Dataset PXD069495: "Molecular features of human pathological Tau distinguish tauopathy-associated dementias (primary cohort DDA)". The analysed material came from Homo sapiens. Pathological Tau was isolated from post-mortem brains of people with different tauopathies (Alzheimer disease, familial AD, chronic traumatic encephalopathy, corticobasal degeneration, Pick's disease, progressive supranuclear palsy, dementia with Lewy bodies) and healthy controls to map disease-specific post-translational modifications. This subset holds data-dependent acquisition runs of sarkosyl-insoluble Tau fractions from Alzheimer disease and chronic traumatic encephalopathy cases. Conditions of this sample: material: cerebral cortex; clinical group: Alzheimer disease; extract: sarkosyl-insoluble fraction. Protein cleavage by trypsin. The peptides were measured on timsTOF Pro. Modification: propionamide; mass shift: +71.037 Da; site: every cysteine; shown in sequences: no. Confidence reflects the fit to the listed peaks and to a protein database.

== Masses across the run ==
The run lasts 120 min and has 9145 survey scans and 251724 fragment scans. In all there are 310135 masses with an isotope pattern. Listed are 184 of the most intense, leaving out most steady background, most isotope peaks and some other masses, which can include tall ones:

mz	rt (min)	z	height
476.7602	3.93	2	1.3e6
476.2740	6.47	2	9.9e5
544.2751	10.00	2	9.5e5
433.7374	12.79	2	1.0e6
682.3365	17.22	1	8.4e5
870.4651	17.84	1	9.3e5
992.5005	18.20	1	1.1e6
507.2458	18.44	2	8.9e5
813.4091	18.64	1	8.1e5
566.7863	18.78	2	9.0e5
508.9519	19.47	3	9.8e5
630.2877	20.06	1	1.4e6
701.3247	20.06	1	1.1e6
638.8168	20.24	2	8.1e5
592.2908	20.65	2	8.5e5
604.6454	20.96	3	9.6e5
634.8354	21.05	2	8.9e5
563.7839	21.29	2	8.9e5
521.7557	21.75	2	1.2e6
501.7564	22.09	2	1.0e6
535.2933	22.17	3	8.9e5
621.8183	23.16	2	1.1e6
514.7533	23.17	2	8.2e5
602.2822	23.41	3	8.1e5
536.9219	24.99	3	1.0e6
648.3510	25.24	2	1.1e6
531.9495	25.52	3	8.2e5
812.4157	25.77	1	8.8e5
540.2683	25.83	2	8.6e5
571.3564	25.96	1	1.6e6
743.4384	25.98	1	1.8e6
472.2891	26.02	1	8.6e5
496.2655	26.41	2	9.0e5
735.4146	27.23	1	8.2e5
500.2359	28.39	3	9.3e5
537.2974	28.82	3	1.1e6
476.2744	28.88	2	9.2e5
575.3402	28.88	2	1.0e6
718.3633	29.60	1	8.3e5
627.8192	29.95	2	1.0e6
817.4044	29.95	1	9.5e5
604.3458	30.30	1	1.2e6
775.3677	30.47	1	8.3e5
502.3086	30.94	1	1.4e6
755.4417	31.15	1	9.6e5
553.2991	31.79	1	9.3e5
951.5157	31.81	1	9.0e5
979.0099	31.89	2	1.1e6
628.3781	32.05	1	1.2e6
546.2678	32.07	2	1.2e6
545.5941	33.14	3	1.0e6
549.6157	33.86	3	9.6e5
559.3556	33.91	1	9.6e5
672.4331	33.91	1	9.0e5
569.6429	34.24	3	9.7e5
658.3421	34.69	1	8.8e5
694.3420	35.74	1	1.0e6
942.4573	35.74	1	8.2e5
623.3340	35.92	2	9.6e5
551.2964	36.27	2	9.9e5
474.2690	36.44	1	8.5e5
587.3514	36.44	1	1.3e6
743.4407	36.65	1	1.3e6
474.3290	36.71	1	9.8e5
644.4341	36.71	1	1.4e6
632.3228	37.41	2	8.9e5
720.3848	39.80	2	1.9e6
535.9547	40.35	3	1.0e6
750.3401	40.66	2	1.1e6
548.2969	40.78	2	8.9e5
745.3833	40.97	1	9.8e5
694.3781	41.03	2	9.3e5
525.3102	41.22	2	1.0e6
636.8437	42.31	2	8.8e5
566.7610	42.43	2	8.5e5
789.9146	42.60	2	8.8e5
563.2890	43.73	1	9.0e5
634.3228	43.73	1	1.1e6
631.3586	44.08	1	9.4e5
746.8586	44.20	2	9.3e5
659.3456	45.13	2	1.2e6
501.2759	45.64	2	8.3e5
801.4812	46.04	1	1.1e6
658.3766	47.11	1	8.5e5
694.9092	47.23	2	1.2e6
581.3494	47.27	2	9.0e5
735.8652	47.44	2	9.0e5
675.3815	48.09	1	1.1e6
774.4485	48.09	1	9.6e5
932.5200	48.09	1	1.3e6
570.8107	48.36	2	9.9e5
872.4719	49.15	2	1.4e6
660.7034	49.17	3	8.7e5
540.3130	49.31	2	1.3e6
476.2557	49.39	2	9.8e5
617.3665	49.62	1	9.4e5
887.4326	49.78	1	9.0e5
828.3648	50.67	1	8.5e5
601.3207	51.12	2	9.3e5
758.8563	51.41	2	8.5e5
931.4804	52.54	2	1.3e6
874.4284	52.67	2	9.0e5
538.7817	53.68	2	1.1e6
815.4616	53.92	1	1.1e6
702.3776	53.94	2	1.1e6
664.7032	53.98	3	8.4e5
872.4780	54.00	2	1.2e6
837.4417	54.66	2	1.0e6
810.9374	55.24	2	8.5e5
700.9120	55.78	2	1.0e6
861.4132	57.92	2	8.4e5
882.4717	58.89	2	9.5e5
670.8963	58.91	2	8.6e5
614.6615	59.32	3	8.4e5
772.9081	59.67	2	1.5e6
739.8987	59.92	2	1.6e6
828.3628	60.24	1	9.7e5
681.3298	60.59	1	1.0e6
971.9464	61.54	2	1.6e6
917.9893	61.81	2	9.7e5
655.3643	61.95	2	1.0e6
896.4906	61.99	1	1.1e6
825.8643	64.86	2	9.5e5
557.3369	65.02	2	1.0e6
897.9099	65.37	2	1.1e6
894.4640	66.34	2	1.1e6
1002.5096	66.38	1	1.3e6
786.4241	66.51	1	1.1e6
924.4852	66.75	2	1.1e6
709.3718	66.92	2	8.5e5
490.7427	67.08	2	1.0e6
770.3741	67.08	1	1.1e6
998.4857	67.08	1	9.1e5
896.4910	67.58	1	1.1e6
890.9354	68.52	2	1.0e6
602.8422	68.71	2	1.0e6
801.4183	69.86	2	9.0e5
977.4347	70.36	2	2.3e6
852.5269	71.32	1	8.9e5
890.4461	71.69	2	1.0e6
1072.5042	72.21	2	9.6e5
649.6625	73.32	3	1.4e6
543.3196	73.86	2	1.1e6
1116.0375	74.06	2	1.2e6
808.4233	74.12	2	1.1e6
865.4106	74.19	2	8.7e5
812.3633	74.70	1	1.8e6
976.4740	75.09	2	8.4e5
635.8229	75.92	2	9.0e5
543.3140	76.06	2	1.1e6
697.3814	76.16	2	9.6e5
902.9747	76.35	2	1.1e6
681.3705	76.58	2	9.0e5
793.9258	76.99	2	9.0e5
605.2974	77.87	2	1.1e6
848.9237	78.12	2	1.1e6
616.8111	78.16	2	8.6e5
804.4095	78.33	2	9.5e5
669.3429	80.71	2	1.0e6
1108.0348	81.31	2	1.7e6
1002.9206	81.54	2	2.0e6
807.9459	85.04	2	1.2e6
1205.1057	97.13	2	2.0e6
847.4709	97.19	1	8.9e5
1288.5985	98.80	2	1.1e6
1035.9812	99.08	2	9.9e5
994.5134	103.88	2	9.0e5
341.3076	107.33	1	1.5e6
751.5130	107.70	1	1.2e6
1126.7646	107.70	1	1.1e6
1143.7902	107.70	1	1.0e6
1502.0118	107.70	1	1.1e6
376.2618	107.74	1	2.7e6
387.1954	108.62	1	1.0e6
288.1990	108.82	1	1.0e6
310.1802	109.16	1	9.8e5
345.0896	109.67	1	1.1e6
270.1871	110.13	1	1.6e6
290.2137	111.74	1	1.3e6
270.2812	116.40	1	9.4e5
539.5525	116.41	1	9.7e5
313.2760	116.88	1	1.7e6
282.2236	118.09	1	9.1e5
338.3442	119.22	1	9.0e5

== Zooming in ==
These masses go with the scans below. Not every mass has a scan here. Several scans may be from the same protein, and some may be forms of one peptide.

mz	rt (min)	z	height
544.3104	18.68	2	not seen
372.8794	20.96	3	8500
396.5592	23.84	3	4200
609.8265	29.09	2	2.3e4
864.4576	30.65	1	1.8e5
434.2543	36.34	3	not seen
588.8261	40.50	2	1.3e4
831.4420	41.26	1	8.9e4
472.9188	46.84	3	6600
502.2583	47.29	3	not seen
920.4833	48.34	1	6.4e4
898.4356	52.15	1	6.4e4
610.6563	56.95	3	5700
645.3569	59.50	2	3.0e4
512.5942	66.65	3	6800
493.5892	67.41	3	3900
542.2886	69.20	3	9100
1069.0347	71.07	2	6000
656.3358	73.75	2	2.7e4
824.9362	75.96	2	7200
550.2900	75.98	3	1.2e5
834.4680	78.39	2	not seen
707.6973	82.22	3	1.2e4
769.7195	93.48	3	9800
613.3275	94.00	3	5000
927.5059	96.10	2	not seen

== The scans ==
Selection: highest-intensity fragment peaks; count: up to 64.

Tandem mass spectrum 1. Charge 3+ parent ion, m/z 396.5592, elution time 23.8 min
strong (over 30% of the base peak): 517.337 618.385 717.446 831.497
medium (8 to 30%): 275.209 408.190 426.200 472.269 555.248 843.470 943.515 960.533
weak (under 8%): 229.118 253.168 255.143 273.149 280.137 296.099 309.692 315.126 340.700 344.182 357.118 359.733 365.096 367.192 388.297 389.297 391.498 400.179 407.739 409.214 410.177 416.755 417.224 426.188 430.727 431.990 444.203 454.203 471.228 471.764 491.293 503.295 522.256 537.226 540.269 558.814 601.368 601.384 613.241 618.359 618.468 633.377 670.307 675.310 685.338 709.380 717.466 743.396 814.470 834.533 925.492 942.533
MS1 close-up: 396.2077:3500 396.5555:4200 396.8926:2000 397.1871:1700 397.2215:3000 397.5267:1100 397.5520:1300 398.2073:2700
Suggested sequence: AGVENVTELKK [0.99]
Interpreted peaks: int VE (229.118), y2 (275.209), y5 2+ (309.692), int TEL (344.182), y3 (388.297), y7-NH3 2+ (407.739), b5 (471.228), y8-H2O 2+ (471.764), y4 (517.337), y10 2+ (558.814), y5 (618.385), y6 (717.446), y7-NH3 (814.470), y7 (831.497), y8-H2O (942.533), y8-NH3 (943.515), y8 (960.533)

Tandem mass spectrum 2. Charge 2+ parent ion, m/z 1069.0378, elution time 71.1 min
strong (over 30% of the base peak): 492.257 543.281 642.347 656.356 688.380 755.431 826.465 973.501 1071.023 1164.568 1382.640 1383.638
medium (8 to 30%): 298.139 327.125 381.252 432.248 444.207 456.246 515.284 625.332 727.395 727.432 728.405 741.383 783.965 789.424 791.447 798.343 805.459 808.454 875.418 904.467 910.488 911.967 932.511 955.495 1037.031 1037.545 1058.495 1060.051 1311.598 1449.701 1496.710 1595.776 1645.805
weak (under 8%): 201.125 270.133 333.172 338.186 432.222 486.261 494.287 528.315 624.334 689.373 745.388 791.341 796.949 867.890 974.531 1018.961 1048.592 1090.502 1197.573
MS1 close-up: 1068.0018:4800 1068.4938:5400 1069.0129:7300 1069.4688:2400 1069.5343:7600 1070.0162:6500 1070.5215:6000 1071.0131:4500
Suggested sequence: VDTQVVLAM[+15.9949]PYDTPVPGYR [0.98]
Interpreted peaks: b3-H2O (298.139), y2 (338.186), b4 (444.207), y4 (492.257), a5 (515.284), b5 (543.281), b6-H2O (624.334), b6 (642.347), y6 (688.380), a7 (727.432), b7 (755.431), y7 (789.424), b8-H2O (808.454), b8 (826.465), y8 (904.467), b9-H2O (955.495), b9 (973.501), precursor-CH4SO 2+ (1037.031), y10 (1164.568), y11 (1311.598), y12 (1382.640), y12 13C (1383.638), b13 (1449.701), b15 (1645.805)

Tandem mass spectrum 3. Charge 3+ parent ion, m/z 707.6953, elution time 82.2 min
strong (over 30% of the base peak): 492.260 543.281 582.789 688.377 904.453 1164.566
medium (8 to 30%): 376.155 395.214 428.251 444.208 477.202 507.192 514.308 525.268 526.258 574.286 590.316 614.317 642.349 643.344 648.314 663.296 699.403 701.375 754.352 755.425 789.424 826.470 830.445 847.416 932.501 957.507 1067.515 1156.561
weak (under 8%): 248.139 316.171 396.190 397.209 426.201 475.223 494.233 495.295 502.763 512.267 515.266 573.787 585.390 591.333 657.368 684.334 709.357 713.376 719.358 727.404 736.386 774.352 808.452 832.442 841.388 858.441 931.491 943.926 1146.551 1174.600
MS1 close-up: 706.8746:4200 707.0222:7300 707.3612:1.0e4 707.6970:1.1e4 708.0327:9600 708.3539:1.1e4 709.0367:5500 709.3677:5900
Compared with scan 2, this peptide measures about 16.00 Da lighter. Shared peaks include scan 2's b6, b7, b8, y4, y6, y7, y8 and y10. Shifted by that mass: that scan's b9 to 957.507.
Suggested sequence: VDTQVVLAMPYDTPVPGYR [0.99]
Interpreted peaks: int LAM (316.171), y7 2+ (395.214), b4-H2O (426.201), int TQVV (428.251), b4 (444.208), y4-NH3 (475.223), int PYDT (477.202), y4 (492.260), int MPYD (507.192), b5-H2O (525.268), b5-NH3 (526.258), b5 (543.281), y10-H2O 2+ (573.787), y10-NH3 2+ (574.286), y10 2+ (582.789), y5 (591.333), b6 (642.349), y11 2+ (648.314), y6 (688.377), b7 (755.425), y7 (789.424), b8-H2O (808.452), b8 (826.470), y15-H2O 2+ (830.445), y8 (904.453), b9 (957.507), y9 (1067.515), y10-H2O (1146.551), y10 (1164.566)

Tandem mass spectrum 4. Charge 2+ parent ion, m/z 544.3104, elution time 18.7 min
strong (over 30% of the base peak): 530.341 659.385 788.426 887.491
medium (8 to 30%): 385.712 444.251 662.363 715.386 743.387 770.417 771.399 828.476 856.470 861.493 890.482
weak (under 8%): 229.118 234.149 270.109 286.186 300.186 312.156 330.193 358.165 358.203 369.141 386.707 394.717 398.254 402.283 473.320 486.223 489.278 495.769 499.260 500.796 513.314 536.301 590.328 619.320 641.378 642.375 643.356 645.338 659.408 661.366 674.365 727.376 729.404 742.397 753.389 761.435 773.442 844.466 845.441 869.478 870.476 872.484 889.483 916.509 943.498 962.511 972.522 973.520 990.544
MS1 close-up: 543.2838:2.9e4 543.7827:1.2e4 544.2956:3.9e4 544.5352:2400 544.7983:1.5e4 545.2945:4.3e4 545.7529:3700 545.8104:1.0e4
Suggested sequence: SLVEEGAVKR [0.99]
Interpreted peaks: int VE (229.118), y2-NH3 (286.186), y6 2+ (330.193), y7-H2O 2+ (385.712), y7 2+ (394.717), y3 (402.283), y8 2+ (444.251), y4 (473.320), y9 2+ (500.796), y5-NH3 (513.314), y5 (530.341), y6-H2O (641.378), y6 (659.385), y7-H2O (770.417), y7-NH3 (771.399), y7 (788.426), y8-H2O (869.478), y8-NH3 (870.476), y8 (887.491)

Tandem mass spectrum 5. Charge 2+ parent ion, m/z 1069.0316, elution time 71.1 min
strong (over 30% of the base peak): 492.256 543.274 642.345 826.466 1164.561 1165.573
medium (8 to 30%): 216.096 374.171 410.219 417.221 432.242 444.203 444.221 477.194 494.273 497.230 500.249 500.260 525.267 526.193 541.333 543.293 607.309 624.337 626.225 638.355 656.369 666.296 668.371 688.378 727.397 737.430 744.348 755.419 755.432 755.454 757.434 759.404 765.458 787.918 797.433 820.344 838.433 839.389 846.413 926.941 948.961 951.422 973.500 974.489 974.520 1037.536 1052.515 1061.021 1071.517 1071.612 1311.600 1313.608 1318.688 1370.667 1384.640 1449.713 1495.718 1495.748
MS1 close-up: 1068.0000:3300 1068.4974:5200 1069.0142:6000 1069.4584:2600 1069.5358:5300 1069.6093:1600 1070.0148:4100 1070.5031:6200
The same precursor as scan 2 and at about the same time. The peaks in common include scan 2's b7, b8, b9, b13, y4, y6, y10 and y11.
Suggested sequence: VDTQVVLAM[+15.9949]PYDTPVPGYR [0.90]
Interpreted peaks: b4 (444.203), int PYDT (477.194), y4 (492.256), b5-H2O (525.267), b5 (543.274), b6-H2O (624.337), b6 (642.345), y6 (688.378), b7-H2O (737.430), b7 (755.432), b8 (826.466), y15-H2O 2+ (838.433), b9 (973.500), y10 (1164.561), y10 13C (1165.573), y11 (1311.600), b13 (1449.713), y13 (1495.718)

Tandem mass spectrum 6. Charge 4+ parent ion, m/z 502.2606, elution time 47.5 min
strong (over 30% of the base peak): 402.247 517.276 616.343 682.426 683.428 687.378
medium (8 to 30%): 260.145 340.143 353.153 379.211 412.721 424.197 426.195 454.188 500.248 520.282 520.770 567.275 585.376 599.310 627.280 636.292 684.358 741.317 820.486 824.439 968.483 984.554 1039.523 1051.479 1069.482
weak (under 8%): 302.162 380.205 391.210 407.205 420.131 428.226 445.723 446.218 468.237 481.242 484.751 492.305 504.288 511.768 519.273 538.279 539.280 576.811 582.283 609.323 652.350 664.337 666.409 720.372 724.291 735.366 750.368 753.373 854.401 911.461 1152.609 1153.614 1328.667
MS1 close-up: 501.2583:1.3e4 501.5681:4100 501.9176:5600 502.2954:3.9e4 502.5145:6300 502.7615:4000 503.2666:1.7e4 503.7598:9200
Suggested sequence: INMAHLCIAGSHAVN[+0.9840]GVAR [0.98]
Interpreted peaks: int MAH (340.143), y4 (402.247), y8 2+ (412.721), int NMAH (454.188), y10 2+ (484.751), y5-NH3 (500.248), y5 (517.276), int HLCI (538.279), b10-H2O 2+ (539.280), b5 (567.275), y12 2+ (576.811), y6-NH3 (599.310), y6 (616.343), y7 (687.378), y14 2+ (720.372), y8 (824.439), b7 (854.401), y9 (911.461), y10 (968.483), y11 (1039.523), y12 (1152.609), y12 13C (1153.614)

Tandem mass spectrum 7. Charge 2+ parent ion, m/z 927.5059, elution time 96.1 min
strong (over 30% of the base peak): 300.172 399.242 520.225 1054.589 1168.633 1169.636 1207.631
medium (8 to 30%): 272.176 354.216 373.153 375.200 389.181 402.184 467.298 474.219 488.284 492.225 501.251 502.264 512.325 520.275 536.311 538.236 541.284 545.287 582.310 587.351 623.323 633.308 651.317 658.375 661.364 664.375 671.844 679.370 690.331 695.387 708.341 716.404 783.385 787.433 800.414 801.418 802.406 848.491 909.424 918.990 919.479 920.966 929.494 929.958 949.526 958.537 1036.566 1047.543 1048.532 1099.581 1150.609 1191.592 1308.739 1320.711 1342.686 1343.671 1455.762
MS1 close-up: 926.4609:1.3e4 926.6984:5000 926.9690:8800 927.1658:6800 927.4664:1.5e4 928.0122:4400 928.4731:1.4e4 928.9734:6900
Suggested sequence: WLVLCNPGLAEVIAER [0.99]
Interpreted peaks: a2 (272.176), b2 (300.172), y3 (375.200), b3 (399.242), int LCN (402.184), y4 (488.284), int VLCN (501.251), b4 (512.325), y5 (587.351), y12 2+ (671.844), y6 (716.404), b6-NH3 (783.385), y7 (787.433), b6 (800.414), precursor-NH3 2+ (918.990), y10 (1054.589), y11-H2O (1150.609), y11 (1168.633), y11 13C (1169.636), y12 (1342.686), y13 (1455.762)

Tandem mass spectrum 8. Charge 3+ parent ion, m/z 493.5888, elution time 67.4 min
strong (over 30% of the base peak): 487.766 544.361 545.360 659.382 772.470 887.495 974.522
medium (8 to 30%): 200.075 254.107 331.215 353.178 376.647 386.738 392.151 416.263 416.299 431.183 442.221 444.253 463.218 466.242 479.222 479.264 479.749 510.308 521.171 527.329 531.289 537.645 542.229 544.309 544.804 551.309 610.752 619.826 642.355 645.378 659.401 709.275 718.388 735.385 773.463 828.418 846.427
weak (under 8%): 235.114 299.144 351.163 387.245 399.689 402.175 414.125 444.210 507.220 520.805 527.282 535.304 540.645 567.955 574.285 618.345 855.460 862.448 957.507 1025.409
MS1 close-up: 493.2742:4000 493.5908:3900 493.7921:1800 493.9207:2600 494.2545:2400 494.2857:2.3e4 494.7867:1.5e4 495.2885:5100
Suggested sequence: EDFISDLDQLRK [0.99]
Interpreted peaks: y6 2+ (386.738), b3 (392.151), y3 (416.299), y7 2+ (444.253), int DFIS (463.218), y8 2+ (487.766), y4-NH3 (527.329), y9-H2O 2+ (535.304), y9 2+ (544.309), y4 (544.361), y5-NH3 (642.355), y5 (659.382), y6 (772.470), y7 (887.495), y8-NH3 (957.507), y8 (974.522)

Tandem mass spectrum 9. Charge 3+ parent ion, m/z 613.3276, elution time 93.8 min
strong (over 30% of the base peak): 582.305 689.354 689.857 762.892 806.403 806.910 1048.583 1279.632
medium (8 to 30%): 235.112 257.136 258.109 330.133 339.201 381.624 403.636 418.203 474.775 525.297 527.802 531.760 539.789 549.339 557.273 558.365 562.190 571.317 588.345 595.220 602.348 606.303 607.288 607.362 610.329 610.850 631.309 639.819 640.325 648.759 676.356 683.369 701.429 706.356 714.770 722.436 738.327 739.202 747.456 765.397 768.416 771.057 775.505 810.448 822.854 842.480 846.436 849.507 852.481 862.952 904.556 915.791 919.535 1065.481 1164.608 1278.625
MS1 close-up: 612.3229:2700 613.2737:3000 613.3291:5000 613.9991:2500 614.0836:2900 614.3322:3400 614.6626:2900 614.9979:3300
Suggested sequence: LLSFVDDEAFIRDVAK [0.99]
Interpreted peaks: y5-NH3 (571.317), y10 2+ (582.305), y5 (588.345), y11-NH3 2+ (631.309), y11 2+ (639.819), y11 2+ 13C (640.325), y12 2+ (689.354), y12 2+ 13C (689.857), y6 (701.429), y13 2+ (762.892), y14 2+ (806.403), y14 2+ 13C (806.910), b15 2+ (846.436), y15 2+ (862.952), y8 (919.535), y9 (1048.583), y11 (1278.625), y11 13C (1279.632)

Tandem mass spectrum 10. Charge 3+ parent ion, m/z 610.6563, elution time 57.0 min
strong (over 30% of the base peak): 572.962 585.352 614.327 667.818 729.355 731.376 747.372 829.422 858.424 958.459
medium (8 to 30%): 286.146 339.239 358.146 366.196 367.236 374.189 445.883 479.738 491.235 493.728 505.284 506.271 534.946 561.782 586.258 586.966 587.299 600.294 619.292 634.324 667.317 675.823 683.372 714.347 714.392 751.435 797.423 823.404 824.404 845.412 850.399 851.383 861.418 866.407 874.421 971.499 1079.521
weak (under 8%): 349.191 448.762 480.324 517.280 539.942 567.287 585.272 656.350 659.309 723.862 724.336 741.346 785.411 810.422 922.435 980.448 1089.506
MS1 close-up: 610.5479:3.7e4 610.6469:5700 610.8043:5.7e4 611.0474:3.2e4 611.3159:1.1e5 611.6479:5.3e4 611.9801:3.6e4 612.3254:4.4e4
Suggested sequence: LVT[-18.0106]AIGDVVNHDPAVGDR [0.35]; else other [0.65]
Interpreted peaks: a4 (339.239), b4 (367.236), b5 (480.324), y5 (517.280), y16 3+ (539.942), y17 3+ (572.962), y6 (614.327), y13-NH3 2+ (667.317), y13 2+ (675.823), y14-NH3 2+ (723.862), y7 (729.355), b8 (751.435), y8 (866.407), y9 (980.448), y10 (1079.521)

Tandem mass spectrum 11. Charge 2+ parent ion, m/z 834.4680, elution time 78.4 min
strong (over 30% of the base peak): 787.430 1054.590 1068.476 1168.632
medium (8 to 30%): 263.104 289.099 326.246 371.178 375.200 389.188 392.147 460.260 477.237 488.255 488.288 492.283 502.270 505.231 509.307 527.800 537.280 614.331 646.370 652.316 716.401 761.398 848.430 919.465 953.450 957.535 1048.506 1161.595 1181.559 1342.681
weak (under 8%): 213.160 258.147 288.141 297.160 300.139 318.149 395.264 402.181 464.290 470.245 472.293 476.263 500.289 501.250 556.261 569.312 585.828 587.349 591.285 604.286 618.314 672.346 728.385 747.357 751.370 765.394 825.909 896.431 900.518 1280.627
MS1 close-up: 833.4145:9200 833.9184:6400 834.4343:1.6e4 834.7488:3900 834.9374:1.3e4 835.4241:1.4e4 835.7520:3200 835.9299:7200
Relative to scan 7, this peptide measures about 186.08 Da lighter. The peaks in common include that scan's y3, y4, y5, y6, y7, y10, y11 and y12. Moved by the same mass: that scan's b3 to 213.160 (b2 here), b4 to 326.246 (b3 here), b6 to 614.331 (b5 here).
Suggested sequence: LVLCNPGLAEVIAER [0.99]
Interpreted peaks: b2 (213.160), b3 (326.246), y3 (375.200), int LCN (402.181), a4 (472.293), y4 (488.288), b4 (500.289), int VLCN (501.250), y10 2+ (527.800), y5 (587.349), b5 (614.331), y6 (716.401), y13 2+ (728.385), b7-NH3 (751.370), y7 (787.430), y8 (900.518), y9 (957.535), y10 (1054.590), y11 (1168.632), y12 (1342.681)

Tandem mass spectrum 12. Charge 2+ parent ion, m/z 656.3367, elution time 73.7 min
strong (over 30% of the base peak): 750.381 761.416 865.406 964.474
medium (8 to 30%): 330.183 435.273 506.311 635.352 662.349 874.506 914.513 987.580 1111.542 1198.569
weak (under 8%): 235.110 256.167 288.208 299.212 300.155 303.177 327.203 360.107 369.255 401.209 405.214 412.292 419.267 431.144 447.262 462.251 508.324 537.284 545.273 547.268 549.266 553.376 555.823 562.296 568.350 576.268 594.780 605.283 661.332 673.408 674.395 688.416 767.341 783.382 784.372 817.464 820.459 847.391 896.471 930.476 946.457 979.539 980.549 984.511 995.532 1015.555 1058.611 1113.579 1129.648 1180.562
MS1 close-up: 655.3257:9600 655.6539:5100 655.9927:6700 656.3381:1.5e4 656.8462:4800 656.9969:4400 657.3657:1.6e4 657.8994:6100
Suggested sequence: LSFVDDEAFIR [0.99]
Interpreted peaks: int SF (235.110), y2 (288.208), b3-H2O (330.183), int DDE (360.107), a4 (419.267), int DDEA (431.144), y3 (435.273), b4 (447.262), y4 (506.311), y9-H2O 2+ (547.268), b5 (562.296), y5 (635.352), y6 (750.381), y7-H2O (847.391), y7 (865.406), y8-H2O (946.457), y8 (964.474), y9 (1111.542), y10-H2O (1180.562), y10 (1198.569)

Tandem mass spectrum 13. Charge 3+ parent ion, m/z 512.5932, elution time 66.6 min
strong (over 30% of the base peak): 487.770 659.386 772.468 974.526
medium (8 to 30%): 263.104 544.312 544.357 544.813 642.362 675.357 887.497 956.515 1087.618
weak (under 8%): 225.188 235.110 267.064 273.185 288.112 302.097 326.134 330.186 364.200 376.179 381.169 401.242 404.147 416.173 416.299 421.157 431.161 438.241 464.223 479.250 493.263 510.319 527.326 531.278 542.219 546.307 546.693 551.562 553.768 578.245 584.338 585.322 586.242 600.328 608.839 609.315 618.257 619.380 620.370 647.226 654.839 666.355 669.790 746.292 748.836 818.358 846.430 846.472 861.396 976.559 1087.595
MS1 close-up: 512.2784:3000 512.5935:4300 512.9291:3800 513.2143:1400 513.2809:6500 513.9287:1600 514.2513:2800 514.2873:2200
Relative to scan 8, the neutral mass is about 57.01 Da heavier. Recurring here: that scan's y3, y4, y5, y6, y7, y8, y8 2+ and y9 2+.
Suggested sequence: GEDFISDLDQLRK [0.99]
Interpreted peaks: int DF-CO (235.110), int DF (263.104), b3 (302.097), y3 (416.299), b4-H2O (431.161), y8-NH3 2+ (479.250), y8 2+ (487.770), y4-NH3 (527.326), y9 2+ (544.312), y4 (544.357), y9 2+ 13C (544.813), y10-H2O 2+ (608.839), y5-NH3 (642.362), y5 (659.386), y11-H2O 2+ (666.355), y11 2+ (675.357), b7-H2O (746.292), y6 (772.468), y7 (887.497), y8-H2O (956.515), y8 (974.526), y9 (1087.618)

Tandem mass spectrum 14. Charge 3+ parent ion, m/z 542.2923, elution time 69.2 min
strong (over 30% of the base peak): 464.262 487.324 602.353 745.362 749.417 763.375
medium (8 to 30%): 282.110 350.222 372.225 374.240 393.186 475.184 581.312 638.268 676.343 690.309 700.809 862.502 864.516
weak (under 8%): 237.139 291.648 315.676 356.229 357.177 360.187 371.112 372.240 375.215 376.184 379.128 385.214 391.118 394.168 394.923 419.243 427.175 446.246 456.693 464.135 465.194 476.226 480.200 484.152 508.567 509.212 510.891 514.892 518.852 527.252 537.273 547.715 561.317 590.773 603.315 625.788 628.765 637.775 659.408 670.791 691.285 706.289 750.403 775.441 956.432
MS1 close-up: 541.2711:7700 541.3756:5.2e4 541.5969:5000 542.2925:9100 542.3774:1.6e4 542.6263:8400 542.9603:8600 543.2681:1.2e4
Suggested sequence: VHINPN[+0.9840]SLFDIQVK [0.98]
Interpreted peaks: b2 (237.139), b3 (350.222), y3-H2O (356.229), int DIQ (357.177), y3 (374.240), y6 2+ (375.215), b4-H2O (446.246), b4 (464.262), y4 (487.324), b5 (561.317), y10 2+ (581.312), y5 (602.353), b6 (676.343), b7-H2O (745.362), y6 (749.417), b7 (763.375), y7 (862.502)

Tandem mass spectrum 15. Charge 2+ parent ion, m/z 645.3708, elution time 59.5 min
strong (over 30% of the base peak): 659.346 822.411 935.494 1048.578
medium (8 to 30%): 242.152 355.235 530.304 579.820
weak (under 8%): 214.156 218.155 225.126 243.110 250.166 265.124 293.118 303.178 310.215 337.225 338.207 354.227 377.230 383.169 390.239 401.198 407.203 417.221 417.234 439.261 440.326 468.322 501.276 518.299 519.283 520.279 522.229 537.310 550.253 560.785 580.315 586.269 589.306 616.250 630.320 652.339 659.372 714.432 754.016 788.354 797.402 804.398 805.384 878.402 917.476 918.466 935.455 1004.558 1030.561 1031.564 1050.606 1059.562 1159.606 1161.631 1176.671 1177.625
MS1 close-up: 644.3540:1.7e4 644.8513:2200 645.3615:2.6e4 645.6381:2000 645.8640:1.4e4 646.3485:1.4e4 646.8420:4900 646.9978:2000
Suggested sequence: LQIIYEINQR [0.99]
Interpreted peaks: a2 (214.156), b2-NH3 (225.126), b2 (242.152), int NQ (243.110), y2 (303.178), b3-H2O (337.225), b3-NH3 (338.207), b3 (355.235), int IIY (390.239), y3 (417.221), a4 (440.326), b4 (468.322), int QIIY (518.299), int IIYE (519.283), y4 (530.304), y9-H2O 2+ (579.820), y9-NH3 2+ (580.315), y5 (659.346), y6-H2O (804.398), y6-NH3 (805.384), y6 (822.411), y7-H2O (917.476), y7-NH3 (918.466), y7 (935.494), y8-H2O (1030.561), y8-H2O 13C (1031.564), y8 (1048.578), y9-NH3 (1159.606)

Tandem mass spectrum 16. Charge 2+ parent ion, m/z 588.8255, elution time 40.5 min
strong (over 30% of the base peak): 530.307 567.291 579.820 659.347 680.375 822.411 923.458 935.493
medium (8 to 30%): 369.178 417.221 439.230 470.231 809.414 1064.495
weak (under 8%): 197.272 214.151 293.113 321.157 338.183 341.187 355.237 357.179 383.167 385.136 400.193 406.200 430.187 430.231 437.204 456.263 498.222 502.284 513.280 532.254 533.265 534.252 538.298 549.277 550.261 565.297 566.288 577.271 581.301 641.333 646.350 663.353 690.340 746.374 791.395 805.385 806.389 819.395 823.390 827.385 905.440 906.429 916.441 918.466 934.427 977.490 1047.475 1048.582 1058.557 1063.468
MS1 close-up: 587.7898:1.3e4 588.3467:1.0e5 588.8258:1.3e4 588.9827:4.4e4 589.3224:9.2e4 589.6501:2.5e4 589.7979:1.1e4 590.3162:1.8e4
Relative to scan 15, the neutral mass is about 113.09 Da lighter. Recurring here: that scan's y3, y4, y5, y6, y7 and y8. Moved by the same mass: that scan's b4 to 355.237 (b3 here).
Suggested sequence: QIIYEINQR [0.99]
Interpreted peaks: int YE (293.113), b3 (355.237), int EIN (357.179), y3-NH3 (400.193), int IYE (406.200), y3 (417.221), y4-NH3 (513.280), y4 (530.307), precursor-H2O 2+ (579.820), y5-H2O (641.333), y5 (659.347), y6-NH3 (805.385), y6 (822.411), y7-NH3 (918.466), y7 (935.493), y8 (1048.582)

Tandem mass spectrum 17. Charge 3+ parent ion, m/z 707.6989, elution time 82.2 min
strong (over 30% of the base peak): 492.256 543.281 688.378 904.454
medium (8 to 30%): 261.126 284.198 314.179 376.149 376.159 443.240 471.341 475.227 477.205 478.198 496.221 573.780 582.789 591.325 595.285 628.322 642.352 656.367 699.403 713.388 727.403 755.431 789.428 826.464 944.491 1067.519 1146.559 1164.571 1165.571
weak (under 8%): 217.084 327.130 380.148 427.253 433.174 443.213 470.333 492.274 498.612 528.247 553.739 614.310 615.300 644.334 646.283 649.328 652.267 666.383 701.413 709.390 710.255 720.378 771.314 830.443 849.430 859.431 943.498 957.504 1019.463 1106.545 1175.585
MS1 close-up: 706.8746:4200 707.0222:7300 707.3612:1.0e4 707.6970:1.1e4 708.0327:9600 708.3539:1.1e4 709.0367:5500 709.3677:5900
Same precursor as scan 3 and at about the same time. Recurring here: that scan's y4, y5, y6, y7, y8, y9, y10 and y10 2+.
Suggested sequence: VDTQVVLAMPYDTPVPGYR [0.99]
Interpreted peaks: int DT (217.084), int PY (261.126), int VLA (284.198), int PYD (376.149), int YDT (380.148), y4-NH3 (475.227), y4 (492.256), b5 (543.281), y10-H2O 2+ (573.780), y10 2+ (582.789), y5 (591.325), b6 (642.352), y6 (688.378), b7 (755.431), y7 (789.428), b8 (826.464), y8 (904.454), b9 (957.504), y9 (1067.519), y10-H2O (1146.559), y10 (1164.571)

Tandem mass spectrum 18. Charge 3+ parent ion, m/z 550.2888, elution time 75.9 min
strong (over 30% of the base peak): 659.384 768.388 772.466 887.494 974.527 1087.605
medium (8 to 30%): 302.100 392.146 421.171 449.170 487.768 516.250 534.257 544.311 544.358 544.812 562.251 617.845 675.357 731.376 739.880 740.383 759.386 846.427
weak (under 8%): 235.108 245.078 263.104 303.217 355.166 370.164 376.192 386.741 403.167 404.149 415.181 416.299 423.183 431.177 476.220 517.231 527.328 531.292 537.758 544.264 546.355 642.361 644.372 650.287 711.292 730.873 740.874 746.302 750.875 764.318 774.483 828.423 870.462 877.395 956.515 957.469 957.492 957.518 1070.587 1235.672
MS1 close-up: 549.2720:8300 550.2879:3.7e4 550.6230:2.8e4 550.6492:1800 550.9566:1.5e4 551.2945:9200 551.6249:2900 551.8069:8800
Relative to scan 13, the neutral mass is about 113.09 Da heavier. Recurring here: scan 13's y5, y6, y7, y8, y8 2+, y9, y9 2+ and y11 2+. Moved by the same mass: that scan's b3 to 415.181 (b4 here).
Suggested sequence: IGEDFISDLDQLRK [0.99]
Interpreted peaks: int DF-CO (235.108), int ED (245.078), int DF (263.104), int GED (302.100), y2 (303.217), y6 2+ (386.741), int EDF (392.146), b4 (415.181), y3 (416.299), int SDLD (431.177), int GEDF (449.170), y8 2+ (487.768), y4-NH3 (527.328), a5 (534.257), y9 2+ (544.311), y4 (544.358), y9 2+ 13C (544.812), b5 (562.251), y10 2+ (617.845), y5-NH3 (642.361), y5 (659.384), y11 2+ (675.357), y12-H2O 2+ (730.873), y12 2+ (739.880), y12 2+ 13C (740.383), y13-H2O 2+ (759.386), y13 2+ (768.388), y6 (772.466), y7-NH3 (870.462), b8 (877.395), y7 (887.494), y8-H2O (956.515), y8-NH3 (957.492), y8 (974.527), y9-NH3 (1070.587), y9 (1087.605)

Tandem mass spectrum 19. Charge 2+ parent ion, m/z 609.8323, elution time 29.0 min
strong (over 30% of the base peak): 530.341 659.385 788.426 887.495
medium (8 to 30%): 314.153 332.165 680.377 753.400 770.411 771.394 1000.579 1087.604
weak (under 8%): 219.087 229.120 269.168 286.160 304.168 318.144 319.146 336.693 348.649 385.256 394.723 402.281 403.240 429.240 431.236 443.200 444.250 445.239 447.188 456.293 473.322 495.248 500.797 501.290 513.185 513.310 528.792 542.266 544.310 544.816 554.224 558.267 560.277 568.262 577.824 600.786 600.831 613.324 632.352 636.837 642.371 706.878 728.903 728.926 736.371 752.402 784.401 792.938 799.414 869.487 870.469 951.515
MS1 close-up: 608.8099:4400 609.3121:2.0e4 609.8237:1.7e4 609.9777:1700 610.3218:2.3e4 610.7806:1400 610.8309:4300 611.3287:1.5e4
Compared with scan 4, the neutral mass is about 131.04 Da heavier. The peaks in common include scan 4's y4, y5, y6, y7, y7 2+, y8, y8 2+ and y9 2+.
Suggested sequence: MSLVEEGAVKR [0.99]
Interpreted peaks: int VE (229.120), a3 (304.168), b3-H2O (314.153), b3 (332.165), y3-NH3 (385.256), y7 2+ (394.723), y3 (402.281), a4 (403.240), b4 (431.236), y8 2+ (444.250), y4-NH3 (456.293), y4 (473.322), y9 2+ (500.797), y5-NH3 (513.310), y5 (530.341), b5-H2O (542.266), y10 2+ (544.310), y10 2+ 13C (544.816), b5 (560.277), precursor-H2O 2+ (600.831), y6 (659.385), y7-H2O (770.411), y7-NH3 (771.394), y7 (788.426), y8-H2O (869.487), y8-NH3 (870.469), y8 (887.495), y9 (1000.579), y10 (1087.604)

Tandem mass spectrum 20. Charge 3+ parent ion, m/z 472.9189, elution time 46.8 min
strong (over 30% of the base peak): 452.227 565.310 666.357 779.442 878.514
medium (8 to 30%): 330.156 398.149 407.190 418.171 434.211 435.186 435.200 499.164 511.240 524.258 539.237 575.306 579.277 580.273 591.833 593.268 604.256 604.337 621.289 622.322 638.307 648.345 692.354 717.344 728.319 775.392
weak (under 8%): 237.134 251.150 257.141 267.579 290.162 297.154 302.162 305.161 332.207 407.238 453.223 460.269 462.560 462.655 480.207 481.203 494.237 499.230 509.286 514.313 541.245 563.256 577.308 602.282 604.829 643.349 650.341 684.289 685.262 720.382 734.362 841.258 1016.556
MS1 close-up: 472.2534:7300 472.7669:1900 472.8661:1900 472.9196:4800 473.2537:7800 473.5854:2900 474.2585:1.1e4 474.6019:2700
Suggested sequence: NCLHVITLYNR [0.99]
Interpreted peaks: int HV (237.134), int LH (251.150), y3-NH3 (435.200), y3 (452.227), b4 (539.237), y4 (565.310), b5-NH3 (621.289), b5 (638.307), y10-NH3 2+ (643.349), y5-H2O (648.345), y5 (666.357), b6-NH3 (734.362), y6 (779.442), y7 (878.514)

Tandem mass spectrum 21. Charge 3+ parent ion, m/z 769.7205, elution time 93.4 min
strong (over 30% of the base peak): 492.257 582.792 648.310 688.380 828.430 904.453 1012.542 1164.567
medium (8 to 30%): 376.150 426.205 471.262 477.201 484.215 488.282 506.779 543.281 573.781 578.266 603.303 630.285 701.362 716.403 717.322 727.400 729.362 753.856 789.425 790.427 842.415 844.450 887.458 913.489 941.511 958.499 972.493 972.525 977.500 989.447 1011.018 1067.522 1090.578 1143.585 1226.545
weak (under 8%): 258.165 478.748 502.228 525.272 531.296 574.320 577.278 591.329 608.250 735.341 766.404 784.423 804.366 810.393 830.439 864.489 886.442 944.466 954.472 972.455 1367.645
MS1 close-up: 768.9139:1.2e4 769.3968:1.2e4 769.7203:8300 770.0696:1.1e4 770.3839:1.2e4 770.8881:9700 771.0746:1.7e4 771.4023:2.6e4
Compared with scan 17, the neutral mass is about 186.06 Da heavier. The peaks in common include scan 17's y4, y5, y6, y7, y8, y9, y10 and y10 2+. Shifted by that mass: that scan's b5 to 729.362 (b6 here), b6 to 828.430 (b7 here), b7 to 941.511 (b8 here), b8 to 1012.542 (b9 here), b9 to 1143.585 (b10 here).
Suggested sequence: WVDTQVVLAMPYDTPVPGYR [0.99]
Interpreted peaks: a2 (258.165), int PYD (376.150), int PYDT (477.201), b4-H2O (484.215), y4 (492.257), b4 (502.228), y10-H2O 2+ (573.781), y10 2+ (582.792), y5 (591.329), b5 (630.285), y11 2+ (648.310), y6 (688.380), a6 (701.362), b6 (729.362), y7 (789.425), b7 (828.430), y15-H2O 2+ (830.439), y8-H2O (886.442), y8 (904.453), b8 (941.511), b9 (1012.542), y9 (1067.522), b10 (1143.585), y10 (1164.567)

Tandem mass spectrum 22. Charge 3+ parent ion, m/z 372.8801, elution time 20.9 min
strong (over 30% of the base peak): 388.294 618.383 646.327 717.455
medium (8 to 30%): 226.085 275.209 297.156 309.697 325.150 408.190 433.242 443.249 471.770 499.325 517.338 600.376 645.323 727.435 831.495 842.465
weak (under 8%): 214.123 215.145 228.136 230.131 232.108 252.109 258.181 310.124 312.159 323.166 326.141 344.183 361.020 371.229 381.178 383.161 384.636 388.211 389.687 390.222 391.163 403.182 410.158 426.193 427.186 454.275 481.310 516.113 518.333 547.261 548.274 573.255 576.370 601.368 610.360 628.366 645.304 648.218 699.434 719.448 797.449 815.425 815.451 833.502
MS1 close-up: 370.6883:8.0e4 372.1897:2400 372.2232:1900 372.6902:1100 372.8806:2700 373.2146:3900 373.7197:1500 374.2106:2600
Relative to scan 1, this peptide measures about 71.04 Da lighter. Shared peaks include that scan's y2, y3, y4, y5, y5 2+, y6 and y7.
Suggested sequence: GVENVTELKK [0.99]
Interpreted peaks: y2-NH3 (258.181), y2 (275.209), y5 2+ (309.697), int TEL (344.183), int ELK (371.229), b4-NH3 (383.161), y3 (388.294), y8-H2O 2+ (471.770), y4-H2O (499.325), y4 (517.338), y5-H2O (600.376), y5 (618.383), y6 (717.455), y7 (831.495)

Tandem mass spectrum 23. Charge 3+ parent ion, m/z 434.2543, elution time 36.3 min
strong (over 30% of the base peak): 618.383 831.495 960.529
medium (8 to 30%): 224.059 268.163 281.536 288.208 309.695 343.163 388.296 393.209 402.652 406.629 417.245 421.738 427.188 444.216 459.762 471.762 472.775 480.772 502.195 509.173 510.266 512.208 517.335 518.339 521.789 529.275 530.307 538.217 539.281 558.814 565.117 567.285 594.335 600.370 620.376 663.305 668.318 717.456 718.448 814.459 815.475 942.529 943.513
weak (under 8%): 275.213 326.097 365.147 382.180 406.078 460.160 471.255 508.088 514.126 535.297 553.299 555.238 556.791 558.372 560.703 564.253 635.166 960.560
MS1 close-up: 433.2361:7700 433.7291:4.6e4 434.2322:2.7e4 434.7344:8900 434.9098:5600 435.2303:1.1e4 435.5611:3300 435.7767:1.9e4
Compared with scan 1, the neutral mass is about 113.09 Da heavier. The peaks in common include scan 1's y3, y4, y5, y5 2+, y6, y7, y8 and y10 2+.
Suggested sequence: LAGVENVTELKK [0.99]
Interpreted peaks: y5 2+ (309.695), int VEN (343.163), y3 (388.296), y8-H2O 2+ (471.762), y8 2+ (480.772), y4 (517.335), y9-NH3 2+ (521.789), y9 2+ (530.307), y10 2+ (558.814), b6-NH3 (567.285), y11 2+ (594.335), y5-H2O (600.370), y5 (618.383), y6 (717.456), y7-NH3 (814.459), y7 (831.495), y8-H2O (942.529), y8-NH3 (943.513), y8 (960.529)

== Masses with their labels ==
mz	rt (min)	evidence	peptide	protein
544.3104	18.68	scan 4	SLVEEGAVKR	PYGM
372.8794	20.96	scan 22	GVENVTELKK	PYGM
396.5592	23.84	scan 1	AGVENVTELKK	PYGM
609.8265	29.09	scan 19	MSLVEEGAVKR	PYGM
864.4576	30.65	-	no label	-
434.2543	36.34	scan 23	LAGVENVTELKK	PYGM
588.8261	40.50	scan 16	QIIYEINQR	PYGM
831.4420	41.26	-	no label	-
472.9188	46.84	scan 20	NCLHVITLYNR	PYGM
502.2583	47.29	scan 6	INMAHLCIAGSHAVN[+0.9840]GVAR	PYGM
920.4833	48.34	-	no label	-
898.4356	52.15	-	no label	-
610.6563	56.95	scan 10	LVT[-18.0106]AIGDVVNHDPAVGDR (only a guess)	PYGM, if the peptide is right
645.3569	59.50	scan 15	LQIIYEINQR	PYGM
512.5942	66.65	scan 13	GEDFISDLDQLRK	PYGM
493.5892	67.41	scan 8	EDFISDLDQLRK	PYGM
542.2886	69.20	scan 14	VHINPN[+0.9840]SLFDIQVK	PYGM
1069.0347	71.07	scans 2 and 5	VDTQVVLAM[+15.9949]PYDTPVPGYR	PYGM
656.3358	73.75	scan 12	LSFVDDEAFIR	PYGM
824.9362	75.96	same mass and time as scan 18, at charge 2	IGEDFISDLDQLRK	PYGM
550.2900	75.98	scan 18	IGEDFISDLDQLRK	PYGM
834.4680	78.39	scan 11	LVLCNPGLAEVIAER	PYGM
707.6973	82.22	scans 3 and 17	VDTQVVLAMPYDTPVPGYR	PYGM
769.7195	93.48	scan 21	WVDTQVVLAMPYDTPVPGYR	PYGM
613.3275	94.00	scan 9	LLSFVDDEAFIRDVAK	PYGM
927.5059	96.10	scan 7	WLVLCNPGLAEVIAER	PYGM

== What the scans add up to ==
- Scans 1, 2, 3, 4, 5, 6, 7, 8, 9, 11, 12, 13, 14, 15, 16, 17, 18, 19, 20, 21, 22 and 23: 19 peptides of Glycogen phosphorylase, muscle form (PYGM, P11217). These scans cover residues 19-30, 216-235, 401-410, 429-458, 492-537, 556-569 and 580-590 of its 842 residues. Scan 10 may belong here too.